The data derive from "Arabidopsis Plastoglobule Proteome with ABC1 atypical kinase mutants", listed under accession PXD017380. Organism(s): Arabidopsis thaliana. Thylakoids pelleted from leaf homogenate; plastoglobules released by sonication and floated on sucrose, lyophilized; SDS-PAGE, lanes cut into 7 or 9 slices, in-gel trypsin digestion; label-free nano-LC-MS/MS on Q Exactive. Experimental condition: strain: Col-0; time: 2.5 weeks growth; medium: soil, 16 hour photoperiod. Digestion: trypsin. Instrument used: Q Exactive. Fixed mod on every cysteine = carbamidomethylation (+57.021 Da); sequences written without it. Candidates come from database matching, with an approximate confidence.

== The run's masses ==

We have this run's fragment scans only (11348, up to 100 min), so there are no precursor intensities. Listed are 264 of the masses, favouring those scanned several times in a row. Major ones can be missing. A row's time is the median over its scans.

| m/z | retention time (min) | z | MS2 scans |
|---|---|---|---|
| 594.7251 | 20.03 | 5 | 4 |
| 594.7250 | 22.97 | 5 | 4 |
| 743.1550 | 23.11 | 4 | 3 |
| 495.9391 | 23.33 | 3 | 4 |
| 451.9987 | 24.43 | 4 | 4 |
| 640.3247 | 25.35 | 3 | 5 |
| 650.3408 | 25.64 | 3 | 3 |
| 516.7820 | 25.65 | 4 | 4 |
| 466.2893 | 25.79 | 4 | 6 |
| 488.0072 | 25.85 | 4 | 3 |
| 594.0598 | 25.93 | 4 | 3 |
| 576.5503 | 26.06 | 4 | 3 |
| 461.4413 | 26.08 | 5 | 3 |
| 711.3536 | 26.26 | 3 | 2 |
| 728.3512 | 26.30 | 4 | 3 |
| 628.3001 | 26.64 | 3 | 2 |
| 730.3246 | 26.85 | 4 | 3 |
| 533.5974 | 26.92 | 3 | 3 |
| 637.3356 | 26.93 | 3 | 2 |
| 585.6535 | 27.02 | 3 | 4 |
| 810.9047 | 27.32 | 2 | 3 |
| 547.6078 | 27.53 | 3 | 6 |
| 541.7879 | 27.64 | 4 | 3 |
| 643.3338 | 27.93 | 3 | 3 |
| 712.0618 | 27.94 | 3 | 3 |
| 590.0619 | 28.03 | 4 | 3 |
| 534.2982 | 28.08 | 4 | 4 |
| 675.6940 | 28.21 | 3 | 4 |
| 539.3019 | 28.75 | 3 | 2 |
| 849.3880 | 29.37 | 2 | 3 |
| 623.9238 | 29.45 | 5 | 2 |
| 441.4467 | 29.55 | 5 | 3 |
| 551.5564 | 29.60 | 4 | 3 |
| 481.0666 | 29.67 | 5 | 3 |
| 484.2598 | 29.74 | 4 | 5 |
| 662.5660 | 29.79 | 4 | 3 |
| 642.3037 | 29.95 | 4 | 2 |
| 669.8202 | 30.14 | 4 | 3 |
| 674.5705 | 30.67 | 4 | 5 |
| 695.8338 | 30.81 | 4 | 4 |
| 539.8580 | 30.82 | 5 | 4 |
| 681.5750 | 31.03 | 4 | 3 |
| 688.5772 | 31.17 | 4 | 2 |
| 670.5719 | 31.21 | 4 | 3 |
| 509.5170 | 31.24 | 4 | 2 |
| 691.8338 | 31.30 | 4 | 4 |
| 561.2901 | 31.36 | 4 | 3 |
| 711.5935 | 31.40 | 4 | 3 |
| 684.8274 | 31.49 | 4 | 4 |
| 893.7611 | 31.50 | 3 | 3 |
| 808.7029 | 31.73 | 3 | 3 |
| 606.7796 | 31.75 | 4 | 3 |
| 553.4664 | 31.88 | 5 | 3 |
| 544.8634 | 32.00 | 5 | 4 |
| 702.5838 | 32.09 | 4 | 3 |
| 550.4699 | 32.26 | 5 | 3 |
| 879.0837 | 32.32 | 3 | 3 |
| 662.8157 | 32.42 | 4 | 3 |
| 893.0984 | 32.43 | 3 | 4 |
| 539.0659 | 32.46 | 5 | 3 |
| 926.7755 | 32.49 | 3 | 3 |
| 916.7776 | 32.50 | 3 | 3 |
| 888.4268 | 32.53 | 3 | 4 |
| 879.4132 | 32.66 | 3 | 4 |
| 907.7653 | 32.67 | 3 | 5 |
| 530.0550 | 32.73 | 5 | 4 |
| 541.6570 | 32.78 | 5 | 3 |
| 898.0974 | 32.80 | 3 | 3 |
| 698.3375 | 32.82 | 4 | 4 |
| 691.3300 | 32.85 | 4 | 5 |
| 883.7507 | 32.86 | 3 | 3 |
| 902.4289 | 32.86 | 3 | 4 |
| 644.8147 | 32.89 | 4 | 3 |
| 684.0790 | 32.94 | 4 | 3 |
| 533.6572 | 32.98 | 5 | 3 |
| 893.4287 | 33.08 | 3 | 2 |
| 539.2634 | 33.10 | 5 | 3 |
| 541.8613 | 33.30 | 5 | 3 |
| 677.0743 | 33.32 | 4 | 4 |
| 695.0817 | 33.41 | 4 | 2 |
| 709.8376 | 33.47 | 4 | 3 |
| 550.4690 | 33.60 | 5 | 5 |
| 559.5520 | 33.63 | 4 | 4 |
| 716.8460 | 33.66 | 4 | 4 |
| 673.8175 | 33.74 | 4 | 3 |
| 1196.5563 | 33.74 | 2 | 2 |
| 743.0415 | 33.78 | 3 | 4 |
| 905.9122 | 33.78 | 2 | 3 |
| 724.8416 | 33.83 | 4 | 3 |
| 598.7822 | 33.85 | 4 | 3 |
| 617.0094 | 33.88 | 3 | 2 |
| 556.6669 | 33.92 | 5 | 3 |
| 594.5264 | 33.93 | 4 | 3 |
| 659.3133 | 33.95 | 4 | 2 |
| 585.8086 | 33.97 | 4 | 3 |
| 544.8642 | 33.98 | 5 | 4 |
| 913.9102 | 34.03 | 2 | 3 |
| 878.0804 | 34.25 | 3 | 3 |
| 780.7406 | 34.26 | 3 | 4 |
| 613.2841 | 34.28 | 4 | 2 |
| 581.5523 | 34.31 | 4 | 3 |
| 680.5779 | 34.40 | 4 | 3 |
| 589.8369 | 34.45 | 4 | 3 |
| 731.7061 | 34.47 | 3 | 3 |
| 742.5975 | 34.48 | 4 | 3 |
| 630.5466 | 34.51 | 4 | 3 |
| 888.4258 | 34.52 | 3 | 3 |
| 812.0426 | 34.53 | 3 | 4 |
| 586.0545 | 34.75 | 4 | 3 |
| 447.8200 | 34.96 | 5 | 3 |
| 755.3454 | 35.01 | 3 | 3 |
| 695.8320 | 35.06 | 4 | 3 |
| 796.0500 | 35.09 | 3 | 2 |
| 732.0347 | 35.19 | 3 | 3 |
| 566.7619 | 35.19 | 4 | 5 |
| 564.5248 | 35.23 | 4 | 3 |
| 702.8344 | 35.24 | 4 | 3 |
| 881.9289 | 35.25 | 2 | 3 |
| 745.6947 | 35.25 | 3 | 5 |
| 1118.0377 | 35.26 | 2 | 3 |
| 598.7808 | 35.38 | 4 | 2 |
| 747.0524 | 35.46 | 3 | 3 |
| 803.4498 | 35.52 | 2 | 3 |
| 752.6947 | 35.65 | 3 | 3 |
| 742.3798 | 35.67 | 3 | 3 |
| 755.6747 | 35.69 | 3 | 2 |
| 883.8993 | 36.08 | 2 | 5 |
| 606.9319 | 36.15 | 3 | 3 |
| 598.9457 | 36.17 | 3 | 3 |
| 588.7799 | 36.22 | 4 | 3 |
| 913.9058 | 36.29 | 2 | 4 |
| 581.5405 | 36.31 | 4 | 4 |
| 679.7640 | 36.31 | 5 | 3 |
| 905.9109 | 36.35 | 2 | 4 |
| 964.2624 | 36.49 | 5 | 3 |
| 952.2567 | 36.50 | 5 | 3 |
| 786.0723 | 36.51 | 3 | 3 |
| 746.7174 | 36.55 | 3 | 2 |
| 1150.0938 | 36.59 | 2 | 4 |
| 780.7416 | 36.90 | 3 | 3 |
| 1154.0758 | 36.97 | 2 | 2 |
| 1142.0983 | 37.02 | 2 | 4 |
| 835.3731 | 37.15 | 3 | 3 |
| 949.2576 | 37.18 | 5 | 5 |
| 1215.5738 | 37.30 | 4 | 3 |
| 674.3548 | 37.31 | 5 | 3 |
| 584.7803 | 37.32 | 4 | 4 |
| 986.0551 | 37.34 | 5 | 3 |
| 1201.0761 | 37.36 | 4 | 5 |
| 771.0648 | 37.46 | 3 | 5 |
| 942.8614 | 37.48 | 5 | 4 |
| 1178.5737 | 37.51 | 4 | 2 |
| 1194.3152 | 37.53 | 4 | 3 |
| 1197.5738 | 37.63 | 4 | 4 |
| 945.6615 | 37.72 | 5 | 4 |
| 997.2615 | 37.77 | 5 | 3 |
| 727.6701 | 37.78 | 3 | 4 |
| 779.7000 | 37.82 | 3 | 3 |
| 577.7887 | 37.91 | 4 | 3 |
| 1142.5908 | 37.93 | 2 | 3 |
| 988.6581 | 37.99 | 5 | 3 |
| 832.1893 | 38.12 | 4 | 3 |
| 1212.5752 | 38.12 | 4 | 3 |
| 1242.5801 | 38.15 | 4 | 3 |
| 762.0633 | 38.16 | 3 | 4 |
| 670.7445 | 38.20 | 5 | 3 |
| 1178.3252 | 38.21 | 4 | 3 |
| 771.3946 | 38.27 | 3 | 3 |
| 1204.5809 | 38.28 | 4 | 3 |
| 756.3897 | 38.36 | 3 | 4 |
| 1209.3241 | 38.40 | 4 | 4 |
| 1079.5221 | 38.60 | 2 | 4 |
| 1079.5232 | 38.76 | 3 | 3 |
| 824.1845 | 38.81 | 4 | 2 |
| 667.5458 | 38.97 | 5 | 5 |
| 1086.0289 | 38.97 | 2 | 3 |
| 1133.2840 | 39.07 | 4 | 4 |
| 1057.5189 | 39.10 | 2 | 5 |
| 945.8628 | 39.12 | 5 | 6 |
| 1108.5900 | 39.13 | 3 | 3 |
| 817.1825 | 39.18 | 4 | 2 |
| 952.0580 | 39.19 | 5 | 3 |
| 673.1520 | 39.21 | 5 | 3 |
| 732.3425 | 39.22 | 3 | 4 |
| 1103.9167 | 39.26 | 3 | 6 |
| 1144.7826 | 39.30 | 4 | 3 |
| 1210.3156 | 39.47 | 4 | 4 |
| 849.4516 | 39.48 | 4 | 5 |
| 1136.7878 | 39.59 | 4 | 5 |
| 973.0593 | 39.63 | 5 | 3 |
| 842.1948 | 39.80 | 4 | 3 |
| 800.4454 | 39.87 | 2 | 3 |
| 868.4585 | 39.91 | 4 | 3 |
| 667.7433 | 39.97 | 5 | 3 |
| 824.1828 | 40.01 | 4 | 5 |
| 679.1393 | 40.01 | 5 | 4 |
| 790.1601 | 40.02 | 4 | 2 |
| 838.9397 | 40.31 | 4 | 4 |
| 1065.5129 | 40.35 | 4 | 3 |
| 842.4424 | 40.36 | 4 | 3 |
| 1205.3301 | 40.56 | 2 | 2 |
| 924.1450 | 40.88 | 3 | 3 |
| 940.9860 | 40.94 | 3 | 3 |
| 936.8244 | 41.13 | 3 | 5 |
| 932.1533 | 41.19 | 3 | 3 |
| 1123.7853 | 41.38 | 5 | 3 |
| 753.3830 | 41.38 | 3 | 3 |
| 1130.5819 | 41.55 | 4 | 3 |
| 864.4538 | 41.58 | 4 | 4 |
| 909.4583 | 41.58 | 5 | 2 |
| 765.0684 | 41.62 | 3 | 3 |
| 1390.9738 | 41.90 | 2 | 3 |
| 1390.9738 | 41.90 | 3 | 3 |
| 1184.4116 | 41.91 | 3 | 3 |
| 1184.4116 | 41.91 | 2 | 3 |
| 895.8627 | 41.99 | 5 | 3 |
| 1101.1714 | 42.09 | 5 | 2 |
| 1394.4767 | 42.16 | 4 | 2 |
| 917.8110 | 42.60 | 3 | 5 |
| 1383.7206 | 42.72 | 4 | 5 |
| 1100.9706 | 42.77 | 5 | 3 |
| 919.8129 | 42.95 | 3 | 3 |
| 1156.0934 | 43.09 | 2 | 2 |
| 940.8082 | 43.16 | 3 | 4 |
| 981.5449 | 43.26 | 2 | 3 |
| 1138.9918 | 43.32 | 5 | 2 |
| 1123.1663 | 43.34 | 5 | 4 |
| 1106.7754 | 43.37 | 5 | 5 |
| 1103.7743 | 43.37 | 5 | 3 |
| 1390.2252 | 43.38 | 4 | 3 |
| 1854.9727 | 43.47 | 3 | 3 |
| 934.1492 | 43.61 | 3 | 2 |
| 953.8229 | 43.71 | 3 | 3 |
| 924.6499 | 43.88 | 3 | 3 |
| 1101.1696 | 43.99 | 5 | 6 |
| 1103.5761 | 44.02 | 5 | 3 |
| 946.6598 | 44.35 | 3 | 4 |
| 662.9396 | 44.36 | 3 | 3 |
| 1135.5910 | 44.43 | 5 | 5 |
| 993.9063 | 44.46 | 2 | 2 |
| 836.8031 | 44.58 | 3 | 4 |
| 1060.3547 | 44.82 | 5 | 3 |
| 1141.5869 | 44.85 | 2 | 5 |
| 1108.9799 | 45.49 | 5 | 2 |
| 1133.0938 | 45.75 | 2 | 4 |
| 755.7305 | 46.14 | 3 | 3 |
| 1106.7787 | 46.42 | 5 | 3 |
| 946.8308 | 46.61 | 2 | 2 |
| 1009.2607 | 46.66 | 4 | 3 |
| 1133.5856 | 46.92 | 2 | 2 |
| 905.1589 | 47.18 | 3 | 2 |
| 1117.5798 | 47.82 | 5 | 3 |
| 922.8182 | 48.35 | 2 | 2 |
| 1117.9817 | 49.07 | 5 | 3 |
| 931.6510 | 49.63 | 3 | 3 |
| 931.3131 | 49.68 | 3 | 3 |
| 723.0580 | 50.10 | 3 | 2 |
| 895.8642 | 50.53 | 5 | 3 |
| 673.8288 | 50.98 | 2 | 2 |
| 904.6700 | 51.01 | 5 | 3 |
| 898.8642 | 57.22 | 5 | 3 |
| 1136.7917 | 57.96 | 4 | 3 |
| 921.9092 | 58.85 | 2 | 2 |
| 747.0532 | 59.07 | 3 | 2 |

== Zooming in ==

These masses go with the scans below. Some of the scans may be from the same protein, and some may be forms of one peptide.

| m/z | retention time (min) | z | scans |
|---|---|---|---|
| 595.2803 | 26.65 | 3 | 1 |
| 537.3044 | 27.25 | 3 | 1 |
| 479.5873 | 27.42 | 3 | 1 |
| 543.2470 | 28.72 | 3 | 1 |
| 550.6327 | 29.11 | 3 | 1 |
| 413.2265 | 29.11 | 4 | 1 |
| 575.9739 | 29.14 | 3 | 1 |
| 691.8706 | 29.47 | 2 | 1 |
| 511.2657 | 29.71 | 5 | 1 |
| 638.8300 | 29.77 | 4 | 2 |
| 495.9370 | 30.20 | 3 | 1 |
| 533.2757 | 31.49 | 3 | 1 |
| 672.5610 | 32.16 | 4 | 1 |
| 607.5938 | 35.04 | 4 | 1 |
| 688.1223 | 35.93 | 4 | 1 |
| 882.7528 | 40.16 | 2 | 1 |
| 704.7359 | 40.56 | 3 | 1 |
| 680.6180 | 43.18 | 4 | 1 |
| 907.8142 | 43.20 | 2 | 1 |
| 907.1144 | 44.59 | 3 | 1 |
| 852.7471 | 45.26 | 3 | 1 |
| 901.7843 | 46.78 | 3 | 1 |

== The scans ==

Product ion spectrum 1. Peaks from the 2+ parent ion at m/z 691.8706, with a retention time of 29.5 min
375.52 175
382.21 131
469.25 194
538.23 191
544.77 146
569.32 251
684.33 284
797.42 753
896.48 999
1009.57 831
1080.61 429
First choice: GSSAALVLDGHDLK
Estimated probability: 90%
Source protein: Puromycin-sensitive aminopeptidase (MPA1, Q8H0S9)
Peak labels:
- y8, 896.48
- y9, 1009.57
- y7, 797.42
- y10, 1080.61
- y6, 684.33

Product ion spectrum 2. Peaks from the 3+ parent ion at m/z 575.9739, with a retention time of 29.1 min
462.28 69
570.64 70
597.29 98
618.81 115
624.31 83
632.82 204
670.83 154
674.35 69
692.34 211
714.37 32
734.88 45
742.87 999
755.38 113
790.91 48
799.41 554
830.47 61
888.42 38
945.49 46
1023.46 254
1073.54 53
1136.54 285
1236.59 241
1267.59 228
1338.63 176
First choice: KITFYQDRPDIMAK
Estimated probability: 99%
Source protein: Puromycin-sensitive aminopeptidase (MPA1, Q8H0S9)
Peak labels:
- y12^2, 742.87
- y13^2, 799.41
- y10, 1236.59
- y11^2, 692.34
- b10^2, 632.82
- y10^2, 618.81
- b10-17^2, 624.31
- y4, 462.28
- y6, 674.35
- y7, 830.47
- y9, 1073.54
- y8, 945.49

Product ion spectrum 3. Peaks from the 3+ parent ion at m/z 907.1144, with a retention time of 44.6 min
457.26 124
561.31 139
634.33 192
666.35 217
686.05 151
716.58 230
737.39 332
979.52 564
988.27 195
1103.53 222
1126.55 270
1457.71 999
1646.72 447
First choice: NTALAYLASLEDPAYM[Oxidation]ELALNEYK
Estimated probability: 90%
Source protein: Puromycin-sensitive aminopeptidase (MPA1, Q8H0S9)
Peak labels:
- y12, 1457.71
- y8, 979.52
- y6, 737.39
- y9, 1126.55
- y5, 666.35
- b6, 634.33

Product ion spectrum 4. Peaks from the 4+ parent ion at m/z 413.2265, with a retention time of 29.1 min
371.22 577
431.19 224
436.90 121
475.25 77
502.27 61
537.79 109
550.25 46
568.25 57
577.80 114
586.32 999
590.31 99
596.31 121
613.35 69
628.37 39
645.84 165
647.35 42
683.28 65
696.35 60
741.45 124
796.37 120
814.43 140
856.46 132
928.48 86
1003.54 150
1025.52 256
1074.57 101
First choice: LLDHPAFDLRNPNK
Estimated probability: 99%
Source protein: Puromycin-sensitive aminopeptidase (MPA1, Q8H0S9)
Peak labels:
- y10^2, 586.32
- y6^2, 371.22
- internal-PAFD, 431.19
- y11-18^2, 645.84
- y8, 1003.54
- y7, 856.46
- y6, 741.45
- y11^3, 436.90
- y10-17^2, 577.80
- y9^2, 537.79
- y9, 1074.57
- y12^3, 475.25
- y8^2, 502.27
- b6, 647.35
- y5, 628.37

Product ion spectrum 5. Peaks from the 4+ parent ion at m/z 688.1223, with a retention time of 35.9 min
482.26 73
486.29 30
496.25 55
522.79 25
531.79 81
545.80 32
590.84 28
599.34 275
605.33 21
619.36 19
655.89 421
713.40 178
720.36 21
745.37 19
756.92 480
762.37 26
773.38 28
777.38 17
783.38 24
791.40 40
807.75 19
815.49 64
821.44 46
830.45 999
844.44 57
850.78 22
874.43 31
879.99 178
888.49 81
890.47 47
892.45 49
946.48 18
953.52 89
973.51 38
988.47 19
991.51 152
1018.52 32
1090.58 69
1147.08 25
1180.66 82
First choice: VTKKEEEFVFSDIPERPVPSLFR
Estimated probability: 99%
Source protein: Puromycin-sensitive aminopeptidase (MPA1, Q8H0S9)
Peak labels:
- y14^2, 830.45
- y13^2, 756.92
- y11^2, 655.89
- y10^2, 599.34
- y15^2, 879.99
- y12^2, 713.40
- b8, 991.51
- y16^2, 953.52
- y10-17, 1180.66
- b9, 1090.58
- y7, 815.49
- b7, 844.44
- b8^2, 496.25
- y14-18^2, 821.44
- b8-18, 973.51
- b9^2, 545.80
- y8^2, 486.29
- y10-17^2, 590.84
- y19^2, 1147.08
- b12^2, 720.36
- y20^3, 807.75
- y5, 619.36

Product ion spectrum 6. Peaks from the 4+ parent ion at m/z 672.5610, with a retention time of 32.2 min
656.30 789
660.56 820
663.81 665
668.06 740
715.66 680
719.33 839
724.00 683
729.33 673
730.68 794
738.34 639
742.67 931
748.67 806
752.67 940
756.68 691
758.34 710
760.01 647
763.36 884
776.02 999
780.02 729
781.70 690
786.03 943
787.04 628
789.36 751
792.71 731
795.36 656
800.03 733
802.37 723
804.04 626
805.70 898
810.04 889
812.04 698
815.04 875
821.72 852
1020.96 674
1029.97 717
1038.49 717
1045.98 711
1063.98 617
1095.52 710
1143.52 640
First choice: no reliable match

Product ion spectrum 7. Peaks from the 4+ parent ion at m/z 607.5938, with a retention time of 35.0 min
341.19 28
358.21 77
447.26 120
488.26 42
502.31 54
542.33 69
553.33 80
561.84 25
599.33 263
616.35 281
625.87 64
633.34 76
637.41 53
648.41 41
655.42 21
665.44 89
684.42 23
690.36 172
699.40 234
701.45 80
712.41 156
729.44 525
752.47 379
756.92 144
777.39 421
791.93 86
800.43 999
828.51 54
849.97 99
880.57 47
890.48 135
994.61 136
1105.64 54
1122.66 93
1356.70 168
First choice: KLM[Oxidation]LNLVSDFQQNKPLALNPK
Estimated probability: 99%
Source protein: Puromycin-sensitive aminopeptidase (MPA1, Q8H0S9)
Peak labels:
- y14^2, 800.43
- b6, 729.44
- y7, 752.47
- b5, 616.35
- b5-17, 599.33
- y12^2, 699.40
- b6-17, 712.41
- y13^2, 756.92
- y9, 994.61
- y15^2, 849.97
- y10, 1122.66
- b6-64, 665.44
- y14-17^2, 791.93
- y10-17^2, 553.33
- y3, 358.21
- y5, 542.33
- y11^2, 625.87
- b4, 502.31
- b7, 828.51
- y10-17, 1105.64
- y8, 880.57
- internal-LM[Oxidation]LN, 488.26
- y10^2, 561.84
- y6, 655.42

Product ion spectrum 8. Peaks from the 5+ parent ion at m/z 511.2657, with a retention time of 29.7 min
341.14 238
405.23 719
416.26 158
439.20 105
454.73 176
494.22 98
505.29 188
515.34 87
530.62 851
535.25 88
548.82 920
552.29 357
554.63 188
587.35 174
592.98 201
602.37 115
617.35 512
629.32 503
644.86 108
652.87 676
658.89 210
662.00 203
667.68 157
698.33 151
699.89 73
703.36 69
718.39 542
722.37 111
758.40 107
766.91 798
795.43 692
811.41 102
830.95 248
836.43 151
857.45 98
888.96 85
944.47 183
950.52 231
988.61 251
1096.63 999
First choice: IYQFPQDAGPMAHPVRPHSYIK
Estimated probability: 90%
Source protein: Puromycin-sensitive aminopeptidase (MPA1, Q8H0S9)
Peak labels:
- y9, 1096.63
- y9^2, 548.82
- y14^3, 530.62
- y13^2, 766.91
- internal-AHPV, 405.23
- y14^2, 795.43
- y11^2, 652.87
- y12^2, 718.39
- y10^2, 617.35
- b4, 552.29
- y15^2, 830.95
- b17-18^2, 944.47
- y18^3, 667.68
- y13-17^2, 758.40
- b4-17, 535.25

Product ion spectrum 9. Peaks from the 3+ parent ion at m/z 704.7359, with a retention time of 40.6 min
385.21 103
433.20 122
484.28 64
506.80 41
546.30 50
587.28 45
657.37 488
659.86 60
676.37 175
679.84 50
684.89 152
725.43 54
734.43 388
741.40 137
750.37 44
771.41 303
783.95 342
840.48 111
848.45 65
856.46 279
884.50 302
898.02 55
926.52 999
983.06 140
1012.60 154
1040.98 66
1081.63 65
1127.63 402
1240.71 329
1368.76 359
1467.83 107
First choice: FLGDIVVQLDKLNPQVASR
Estimated probability: 99%
Source protein: Puromycin-sensitive aminopeptidase (MPA1, Q8H0S9)
Peak labels:
- y17^2, 926.52
- y6, 657.37
- y10, 1127.63
- y13^2, 734.43
- y12, 1368.76
- y14^2, 783.95
- y11, 1240.71
- y7, 771.41
- y8, 884.50
- y12-17^2, 676.37
- y9, 1012.60
- y12^2, 684.89
- y18^2, 983.06
- b4, 433.20
- y15^2, 840.48
- y13, 1467.83
- y16^2, 898.02
- y13-18^2, 725.43
- b5, 546.30
- y9^2, 506.80

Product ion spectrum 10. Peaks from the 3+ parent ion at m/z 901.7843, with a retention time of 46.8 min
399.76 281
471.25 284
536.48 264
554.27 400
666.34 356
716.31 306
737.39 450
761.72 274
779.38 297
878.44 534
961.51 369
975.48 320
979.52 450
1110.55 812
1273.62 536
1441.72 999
Compared with scan 3, the neutral mass is about 15.99 Da lighter. Recurring here: scan 3's y5, y6 and y8. Shifted by that mass: scan 3's y9 to 1110.55, y12 to 1441.72.
First choice: NTALAYLASLEDPAYMELALNEYK
Estimated probability: 90%
Source protein: Puromycin-sensitive aminopeptidase (MPA1, Q8H0S9)
Peak labels:
- y12, 1441.72
- y9, 1110.55
- y10, 1273.62
- y8, 979.52
- y6, 737.39
- y8-18, 961.51
- y5, 666.34
- b5, 471.25

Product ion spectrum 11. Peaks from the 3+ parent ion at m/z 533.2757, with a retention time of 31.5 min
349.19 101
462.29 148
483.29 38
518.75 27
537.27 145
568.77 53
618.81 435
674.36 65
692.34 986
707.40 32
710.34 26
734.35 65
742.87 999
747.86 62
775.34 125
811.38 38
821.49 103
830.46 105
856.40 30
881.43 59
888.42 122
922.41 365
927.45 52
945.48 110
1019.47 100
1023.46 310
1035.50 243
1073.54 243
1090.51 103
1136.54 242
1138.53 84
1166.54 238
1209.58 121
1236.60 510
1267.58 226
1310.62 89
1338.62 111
Compared with scan 2, this peptide measures about 128.09 Da lighter. Recurring here: scan 2's y6, y7, y8, y9, y10, y10^2, y11^2 and y12^2. Moved by the same mass, divided by the ion's charge: scan 2's b10^2 to 568.77 (b9^2 here).
First choice: ITFYQDRPDIMAK
Estimated probability: 99%
Source protein: Puromycin-sensitive aminopeptidase (MPA1, Q8H0S9)
Peak labels:
- y12^2, 742.87
- y11^2, 692.34
- y10, 1236.60
- y10^2, 618.81
- y9, 1073.54
- b9, 1136.54
- y9^2, 537.27
- y8, 945.48
- y7, 830.46
- y3, 349.19
- y6, 674.36
- y12-17^2, 734.35
- b9^2, 568.77

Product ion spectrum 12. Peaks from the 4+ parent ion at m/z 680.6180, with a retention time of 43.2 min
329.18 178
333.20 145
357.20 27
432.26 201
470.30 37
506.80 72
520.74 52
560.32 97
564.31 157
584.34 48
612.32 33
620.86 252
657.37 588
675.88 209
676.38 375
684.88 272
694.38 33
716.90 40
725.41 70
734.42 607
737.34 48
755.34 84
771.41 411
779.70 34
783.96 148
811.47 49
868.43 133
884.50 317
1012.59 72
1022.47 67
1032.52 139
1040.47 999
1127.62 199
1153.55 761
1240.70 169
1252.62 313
Relative to scan 9, the neutral mass is about 607.26 Da heavier. The peaks in common include that scan's y8, y9, y9^2, y10, y11, y12^2, y13^2 and y14^2. Shifted by that mass: scan 9's b4 to 1040.47 (b10 here), b5 to 1153.55 (b11 here).
First choice: DGSGYKFLGDIVVQLDKLNPQVASR
Estimated probability: 99%
Source protein: Puromycin-sensitive aminopeptidase (MPA1, Q8H0S9)
Peak labels:
- b10, 1040.47
- b11, 1153.55
- y13^2, 734.42
- y6, 657.37
- y7, 771.41
- y12-17^2, 676.38
- y8, 884.50
- b12, 1252.62
- y12^2, 684.88
- y11^2, 620.86
- y12-18^2, 675.88
- y4, 432.26
- y10, 1127.62
- y11, 1240.70
- y10^2, 564.31
- y14^2, 783.96
- b8, 868.43
- y5, 560.32
- b7, 755.34
- y9^2, 506.80
- y9, 1012.59
- y13-18^2, 725.41
- b10-18, 1022.47
- b10^2, 520.74
- b7-18, 737.34
- internal-LDKL, 470.30

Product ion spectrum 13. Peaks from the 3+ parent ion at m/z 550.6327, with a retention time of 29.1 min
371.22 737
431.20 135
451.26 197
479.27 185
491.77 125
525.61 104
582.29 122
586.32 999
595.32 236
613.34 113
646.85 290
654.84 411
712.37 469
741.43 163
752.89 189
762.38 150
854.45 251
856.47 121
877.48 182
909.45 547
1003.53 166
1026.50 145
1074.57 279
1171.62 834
Same neutral mass as scan 4, in a different charge state and at about the same time. Shared peaks include scan 4's y6, y6^2, y7, y8, y9 and y10^2.
First choice: LLDHPAFDLRNPNK
Estimated probability: 99%
Source protein: Puromycin-sensitive aminopeptidase (MPA1, Q8H0S9)
Peak labels:
- y10^2, 586.32
- y10, 1171.62
- y6^2, 371.22
- b8, 909.45
- y12^2, 712.37
- y11^2, 654.84
- b11^2, 646.85
- y9, 1074.57
- b4, 479.27
- y8, 1003.53
- y6, 741.43
- internal-PAFD, 431.20
- y7, 856.47

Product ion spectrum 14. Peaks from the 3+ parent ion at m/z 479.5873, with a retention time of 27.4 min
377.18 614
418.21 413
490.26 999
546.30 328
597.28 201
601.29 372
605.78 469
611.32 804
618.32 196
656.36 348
First choice: LLKEGDYQLDSR
Estimated probability: 90%
Source protein: Puromycin-sensitive aminopeptidase (MPA1, Q8H0S9)
Peak labels:
- y4, 490.26
- y3, 377.18
- y10^2, 605.78
- y5-17, 601.29
- b6, 656.36
- y5, 618.32

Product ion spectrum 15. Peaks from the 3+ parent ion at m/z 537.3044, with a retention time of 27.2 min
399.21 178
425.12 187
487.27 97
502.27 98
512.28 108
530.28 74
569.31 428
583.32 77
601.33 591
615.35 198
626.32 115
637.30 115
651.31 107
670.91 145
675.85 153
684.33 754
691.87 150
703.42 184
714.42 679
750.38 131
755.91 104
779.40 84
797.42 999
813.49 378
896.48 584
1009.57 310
Relative to scan 1, this peptide measures about 227.16 Da heavier. The peaks in common include scan 1's y6, y7, y8 and y9.
First choice: VKGSSAALVLDGHDLK
Estimated probability: 99%
Source protein: Puromycin-sensitive aminopeptidase (MPA1, Q8H0S9)
Peak labels:
- y7, 797.42
- y6, 684.33
- b8, 714.42
- b7, 601.33
- y8, 896.48
- y5, 569.31
- b9, 813.49
- y9, 1009.57
- y7^2, 399.21
- b14^2, 675.85
- y14^2, 691.87
- y4, 512.28
- y15^2, 755.91
- y7-18, 779.40
- b7-18, 583.32

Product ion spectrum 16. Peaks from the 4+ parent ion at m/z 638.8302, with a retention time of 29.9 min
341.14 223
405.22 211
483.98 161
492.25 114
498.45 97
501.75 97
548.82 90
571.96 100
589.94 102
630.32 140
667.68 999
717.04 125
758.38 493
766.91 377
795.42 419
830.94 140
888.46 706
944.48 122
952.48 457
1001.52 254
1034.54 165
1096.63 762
The same neutral mass as scan 8, at another charge and at about the same time. The peaks in common include scan 8's y9, y9^2, y13^2, y14^2, y15^2 and y18^3.
First choice: IYQFPQDAGPMAHPVRPHSYIK
Estimated probability: 90%
Source protein: Puromycin-sensitive aminopeptidase (MPA1, Q8H0S9)
Peak labels:
- y18^3, 667.68
- y9, 1096.63
- y16^2, 888.46
- y17^2, 952.48
- y14^2, 795.42
- y13^2, 766.91
- internal-AHPV, 405.22
- y5-17, 630.32
- y15^2, 830.94
- y9^2, 548.82

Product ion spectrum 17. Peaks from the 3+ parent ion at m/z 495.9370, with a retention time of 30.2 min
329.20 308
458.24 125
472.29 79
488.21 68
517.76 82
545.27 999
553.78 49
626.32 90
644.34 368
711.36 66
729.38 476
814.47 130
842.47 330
First choice: LKIDGSDIVSEGPR
Estimated probability: 90%
Source protein: PGR5-like protein 1A, chloroplastic (PGRL1A, Q8H112)
Peak labels:
- y5, 545.27
- b7, 729.38
- y6, 644.34
- b8, 842.47
- y3, 329.20
- a8, 814.47
- y4, 458.24
- y6-18, 626.32
- b7-18, 711.36

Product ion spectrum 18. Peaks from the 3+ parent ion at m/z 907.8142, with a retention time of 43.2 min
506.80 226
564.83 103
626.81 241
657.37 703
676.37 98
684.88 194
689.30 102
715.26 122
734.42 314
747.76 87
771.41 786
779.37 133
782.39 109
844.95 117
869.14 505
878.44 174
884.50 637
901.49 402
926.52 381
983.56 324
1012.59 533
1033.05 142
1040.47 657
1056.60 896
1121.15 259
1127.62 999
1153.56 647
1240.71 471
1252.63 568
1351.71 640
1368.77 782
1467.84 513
First choice: DGSGYKFLGDIVVQLDKLNPQVASR via the M+2 peak
Estimated probability: 90%
Source protein: Puromycin-sensitive aminopeptidase (MPA1, Q8H0S9)
Peak labels:
- y10, 1127.62
- y19^2, 1056.60
- y7, 771.41
- y12, 1368.77
- y6, 657.37
- b10, 1040.47
- b11, 1153.56
- b13, 1351.71
- y8, 884.50
- b12, 1252.63
- y9, 1012.59
- y13, 1467.84
- y11, 1240.71
- p-17^3, 901.49
- y17^2, 926.52
- y13^2, 734.42
- b12^2, 626.81
- y9^2, 506.80
- y12^2, 684.88
- y12-17^2, 676.37

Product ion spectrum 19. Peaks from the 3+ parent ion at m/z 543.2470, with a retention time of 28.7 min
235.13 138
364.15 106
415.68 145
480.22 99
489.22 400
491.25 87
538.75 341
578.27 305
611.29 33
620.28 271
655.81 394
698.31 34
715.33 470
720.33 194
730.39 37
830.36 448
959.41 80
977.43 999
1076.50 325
First choice: STEAYVFDHSNMAR
Estimated probability: 99%
Source protein: Puromycin-sensitive aminopeptidase (MPA1, Q8H0S9)
Peak labels:
- y8, 977.43
- y6, 715.33
- y7, 830.36
- y8^2, 489.22
- y11^2, 655.81
- y9^2, 538.75
- y9, 1076.50
- y5, 578.27
- y10^2, 620.28
- y12^2, 720.33
- y7^2, 415.68
- internal-EAY, 364.15
- y8-18^2, 480.22
- y4, 491.25
- y8-18, 959.41
- y6-17, 698.31
- y10-18^2, 611.29

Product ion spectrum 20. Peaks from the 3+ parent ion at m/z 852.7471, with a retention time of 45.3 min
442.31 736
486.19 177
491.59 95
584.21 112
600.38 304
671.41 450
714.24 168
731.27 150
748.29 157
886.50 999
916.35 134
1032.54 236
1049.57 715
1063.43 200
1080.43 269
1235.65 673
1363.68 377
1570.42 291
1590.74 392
First choice: DANNADFANFLQWYSQAGTPVVK
Estimated probability: 90%
Source protein: Puromycin-sensitive aminopeptidase (MPA1, Q8H0S9)
Peak labels:
- y9, 886.50
- y4, 442.31
- y10, 1049.57
- y11, 1235.65
- y7, 671.41
- y12, 1363.68
- y6, 600.38
- b10, 1080.43
- y10-17, 1032.54
- b10-17, 1063.43
- b5, 486.19
- b7, 748.29
- b7-17, 731.27
- b9-17, 916.35

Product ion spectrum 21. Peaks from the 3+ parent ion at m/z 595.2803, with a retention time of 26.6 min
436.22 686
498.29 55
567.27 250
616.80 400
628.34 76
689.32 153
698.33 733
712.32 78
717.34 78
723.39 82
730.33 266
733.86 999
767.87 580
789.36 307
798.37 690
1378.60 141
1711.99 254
Against scan 19, the neutral mass is about 156.10 Da heavier. Moved by the same mass, divided by the ion's charge: scan 19's y8^2 to 567.27 (y9^2 here), y9^2 to 616.80 (y10^2 here), y10^2 to 698.33 (y11^2 here), y11^2 to 733.86 (y12^2 here).
First choice: STEAYVFDHSNMARR
Estimated probability: 90%
Source protein: Puromycin-sensitive aminopeptidase (MPA1, Q8H0S9)
Peak labels:
- y12^2, 733.86
- y11^2, 698.33
- b7, 798.37
- y7^2, 436.22
- y10^2, 616.80
- y13-18^2, 789.36
- y9^2, 567.27
- y11-18^2, 689.32
- y6-17, 717.34

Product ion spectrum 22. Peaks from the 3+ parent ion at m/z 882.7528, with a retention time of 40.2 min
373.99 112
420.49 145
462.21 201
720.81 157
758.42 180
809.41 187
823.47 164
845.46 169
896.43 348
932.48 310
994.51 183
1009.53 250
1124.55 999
First choice: NYTKPDYYFETVDLSFSLGEEK via the M+1 peak
Estimated probability: 60%
Source protein: Puromycin-sensitive aminopeptidase (MPA1, Q8H0S9), if the peptide is right
Peak labels:
- y10, 1124.55
- y8, 896.43
- y9, 1009.53
- y7, 809.41

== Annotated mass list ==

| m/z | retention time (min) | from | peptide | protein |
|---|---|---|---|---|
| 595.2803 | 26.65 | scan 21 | STEAYVFDHSNMARR | MPA1 |
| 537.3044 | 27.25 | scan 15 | VKGSSAALVLDGHDLK | MPA1 |
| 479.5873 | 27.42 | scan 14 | LLKEGDYQLDSR | MPA1 |
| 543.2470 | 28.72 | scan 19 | STEAYVFDHSNMAR | MPA1 |
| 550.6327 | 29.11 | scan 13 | LLDHPAFDLRNPNK | MPA1 |
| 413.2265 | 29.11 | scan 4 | LLDHPAFDLRNPNK | MPA1 |
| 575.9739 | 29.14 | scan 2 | KITFYQDRPDIMAK | MPA1 |
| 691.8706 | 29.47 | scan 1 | GSSAALVLDGHDLK | MPA1 |
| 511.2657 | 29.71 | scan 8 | IYQFPQDAGPMAHPVRPHSYIK | MPA1 |
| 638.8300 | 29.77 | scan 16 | IYQFPQDAGPMAHPVRPHSYIK | MPA1 |
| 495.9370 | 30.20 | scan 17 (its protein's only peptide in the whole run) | LKIDGSDIVSEGPR | PGRL1A (rests on one peptide) |
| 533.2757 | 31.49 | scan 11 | ITFYQDRPDIMAK | MPA1 |
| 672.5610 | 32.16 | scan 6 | unknown | - |
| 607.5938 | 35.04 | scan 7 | KLM[Oxidation]LNLVSDFQQNKPLALNPK | MPA1 |
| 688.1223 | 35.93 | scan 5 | VTKKEEEFVFSDIPERPVPSLFR | MPA1 |
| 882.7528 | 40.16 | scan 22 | NYTKPDYYFETVDLSFSLGEEK via the M+1 peak (uncertain) | MPA1, if the peptide is right |
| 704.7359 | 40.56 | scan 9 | FLGDIVVQLDKLNPQVASR | MPA1 |
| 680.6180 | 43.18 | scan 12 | DGSGYKFLGDIVVQLDKLNPQVASR | MPA1 |
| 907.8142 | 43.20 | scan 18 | DGSGYKFLGDIVVQLDKLNPQVASR via the M+2 peak | MPA1 |
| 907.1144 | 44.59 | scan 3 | NTALAYLASLEDPAYM[Oxidation]ELALNEYK | MPA1 |
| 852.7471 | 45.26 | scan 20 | DANNADFANFLQWYSQAGTPVVK | MPA1 |
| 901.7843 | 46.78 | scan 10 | NTALAYLASLEDPAYMELALNEYK | MPA1 |

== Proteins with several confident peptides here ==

- Scans 1, 2, 3, 4, 5, 7, 8, 9, 10, 11, 12, 13, 14, 15, 16, 18, 19, 20 and 21: 15 peptides of Puromycin-sensitive aminopeptidase (MPA1, Q8H0S9). These scans cover residues 45-60, 70-81, 131-144, 354-375, 431-453, 524-546, 586-606, 677-691, 695-718, 781-794 and 813-837 of its 883 residues. Scan 22 may belong here too.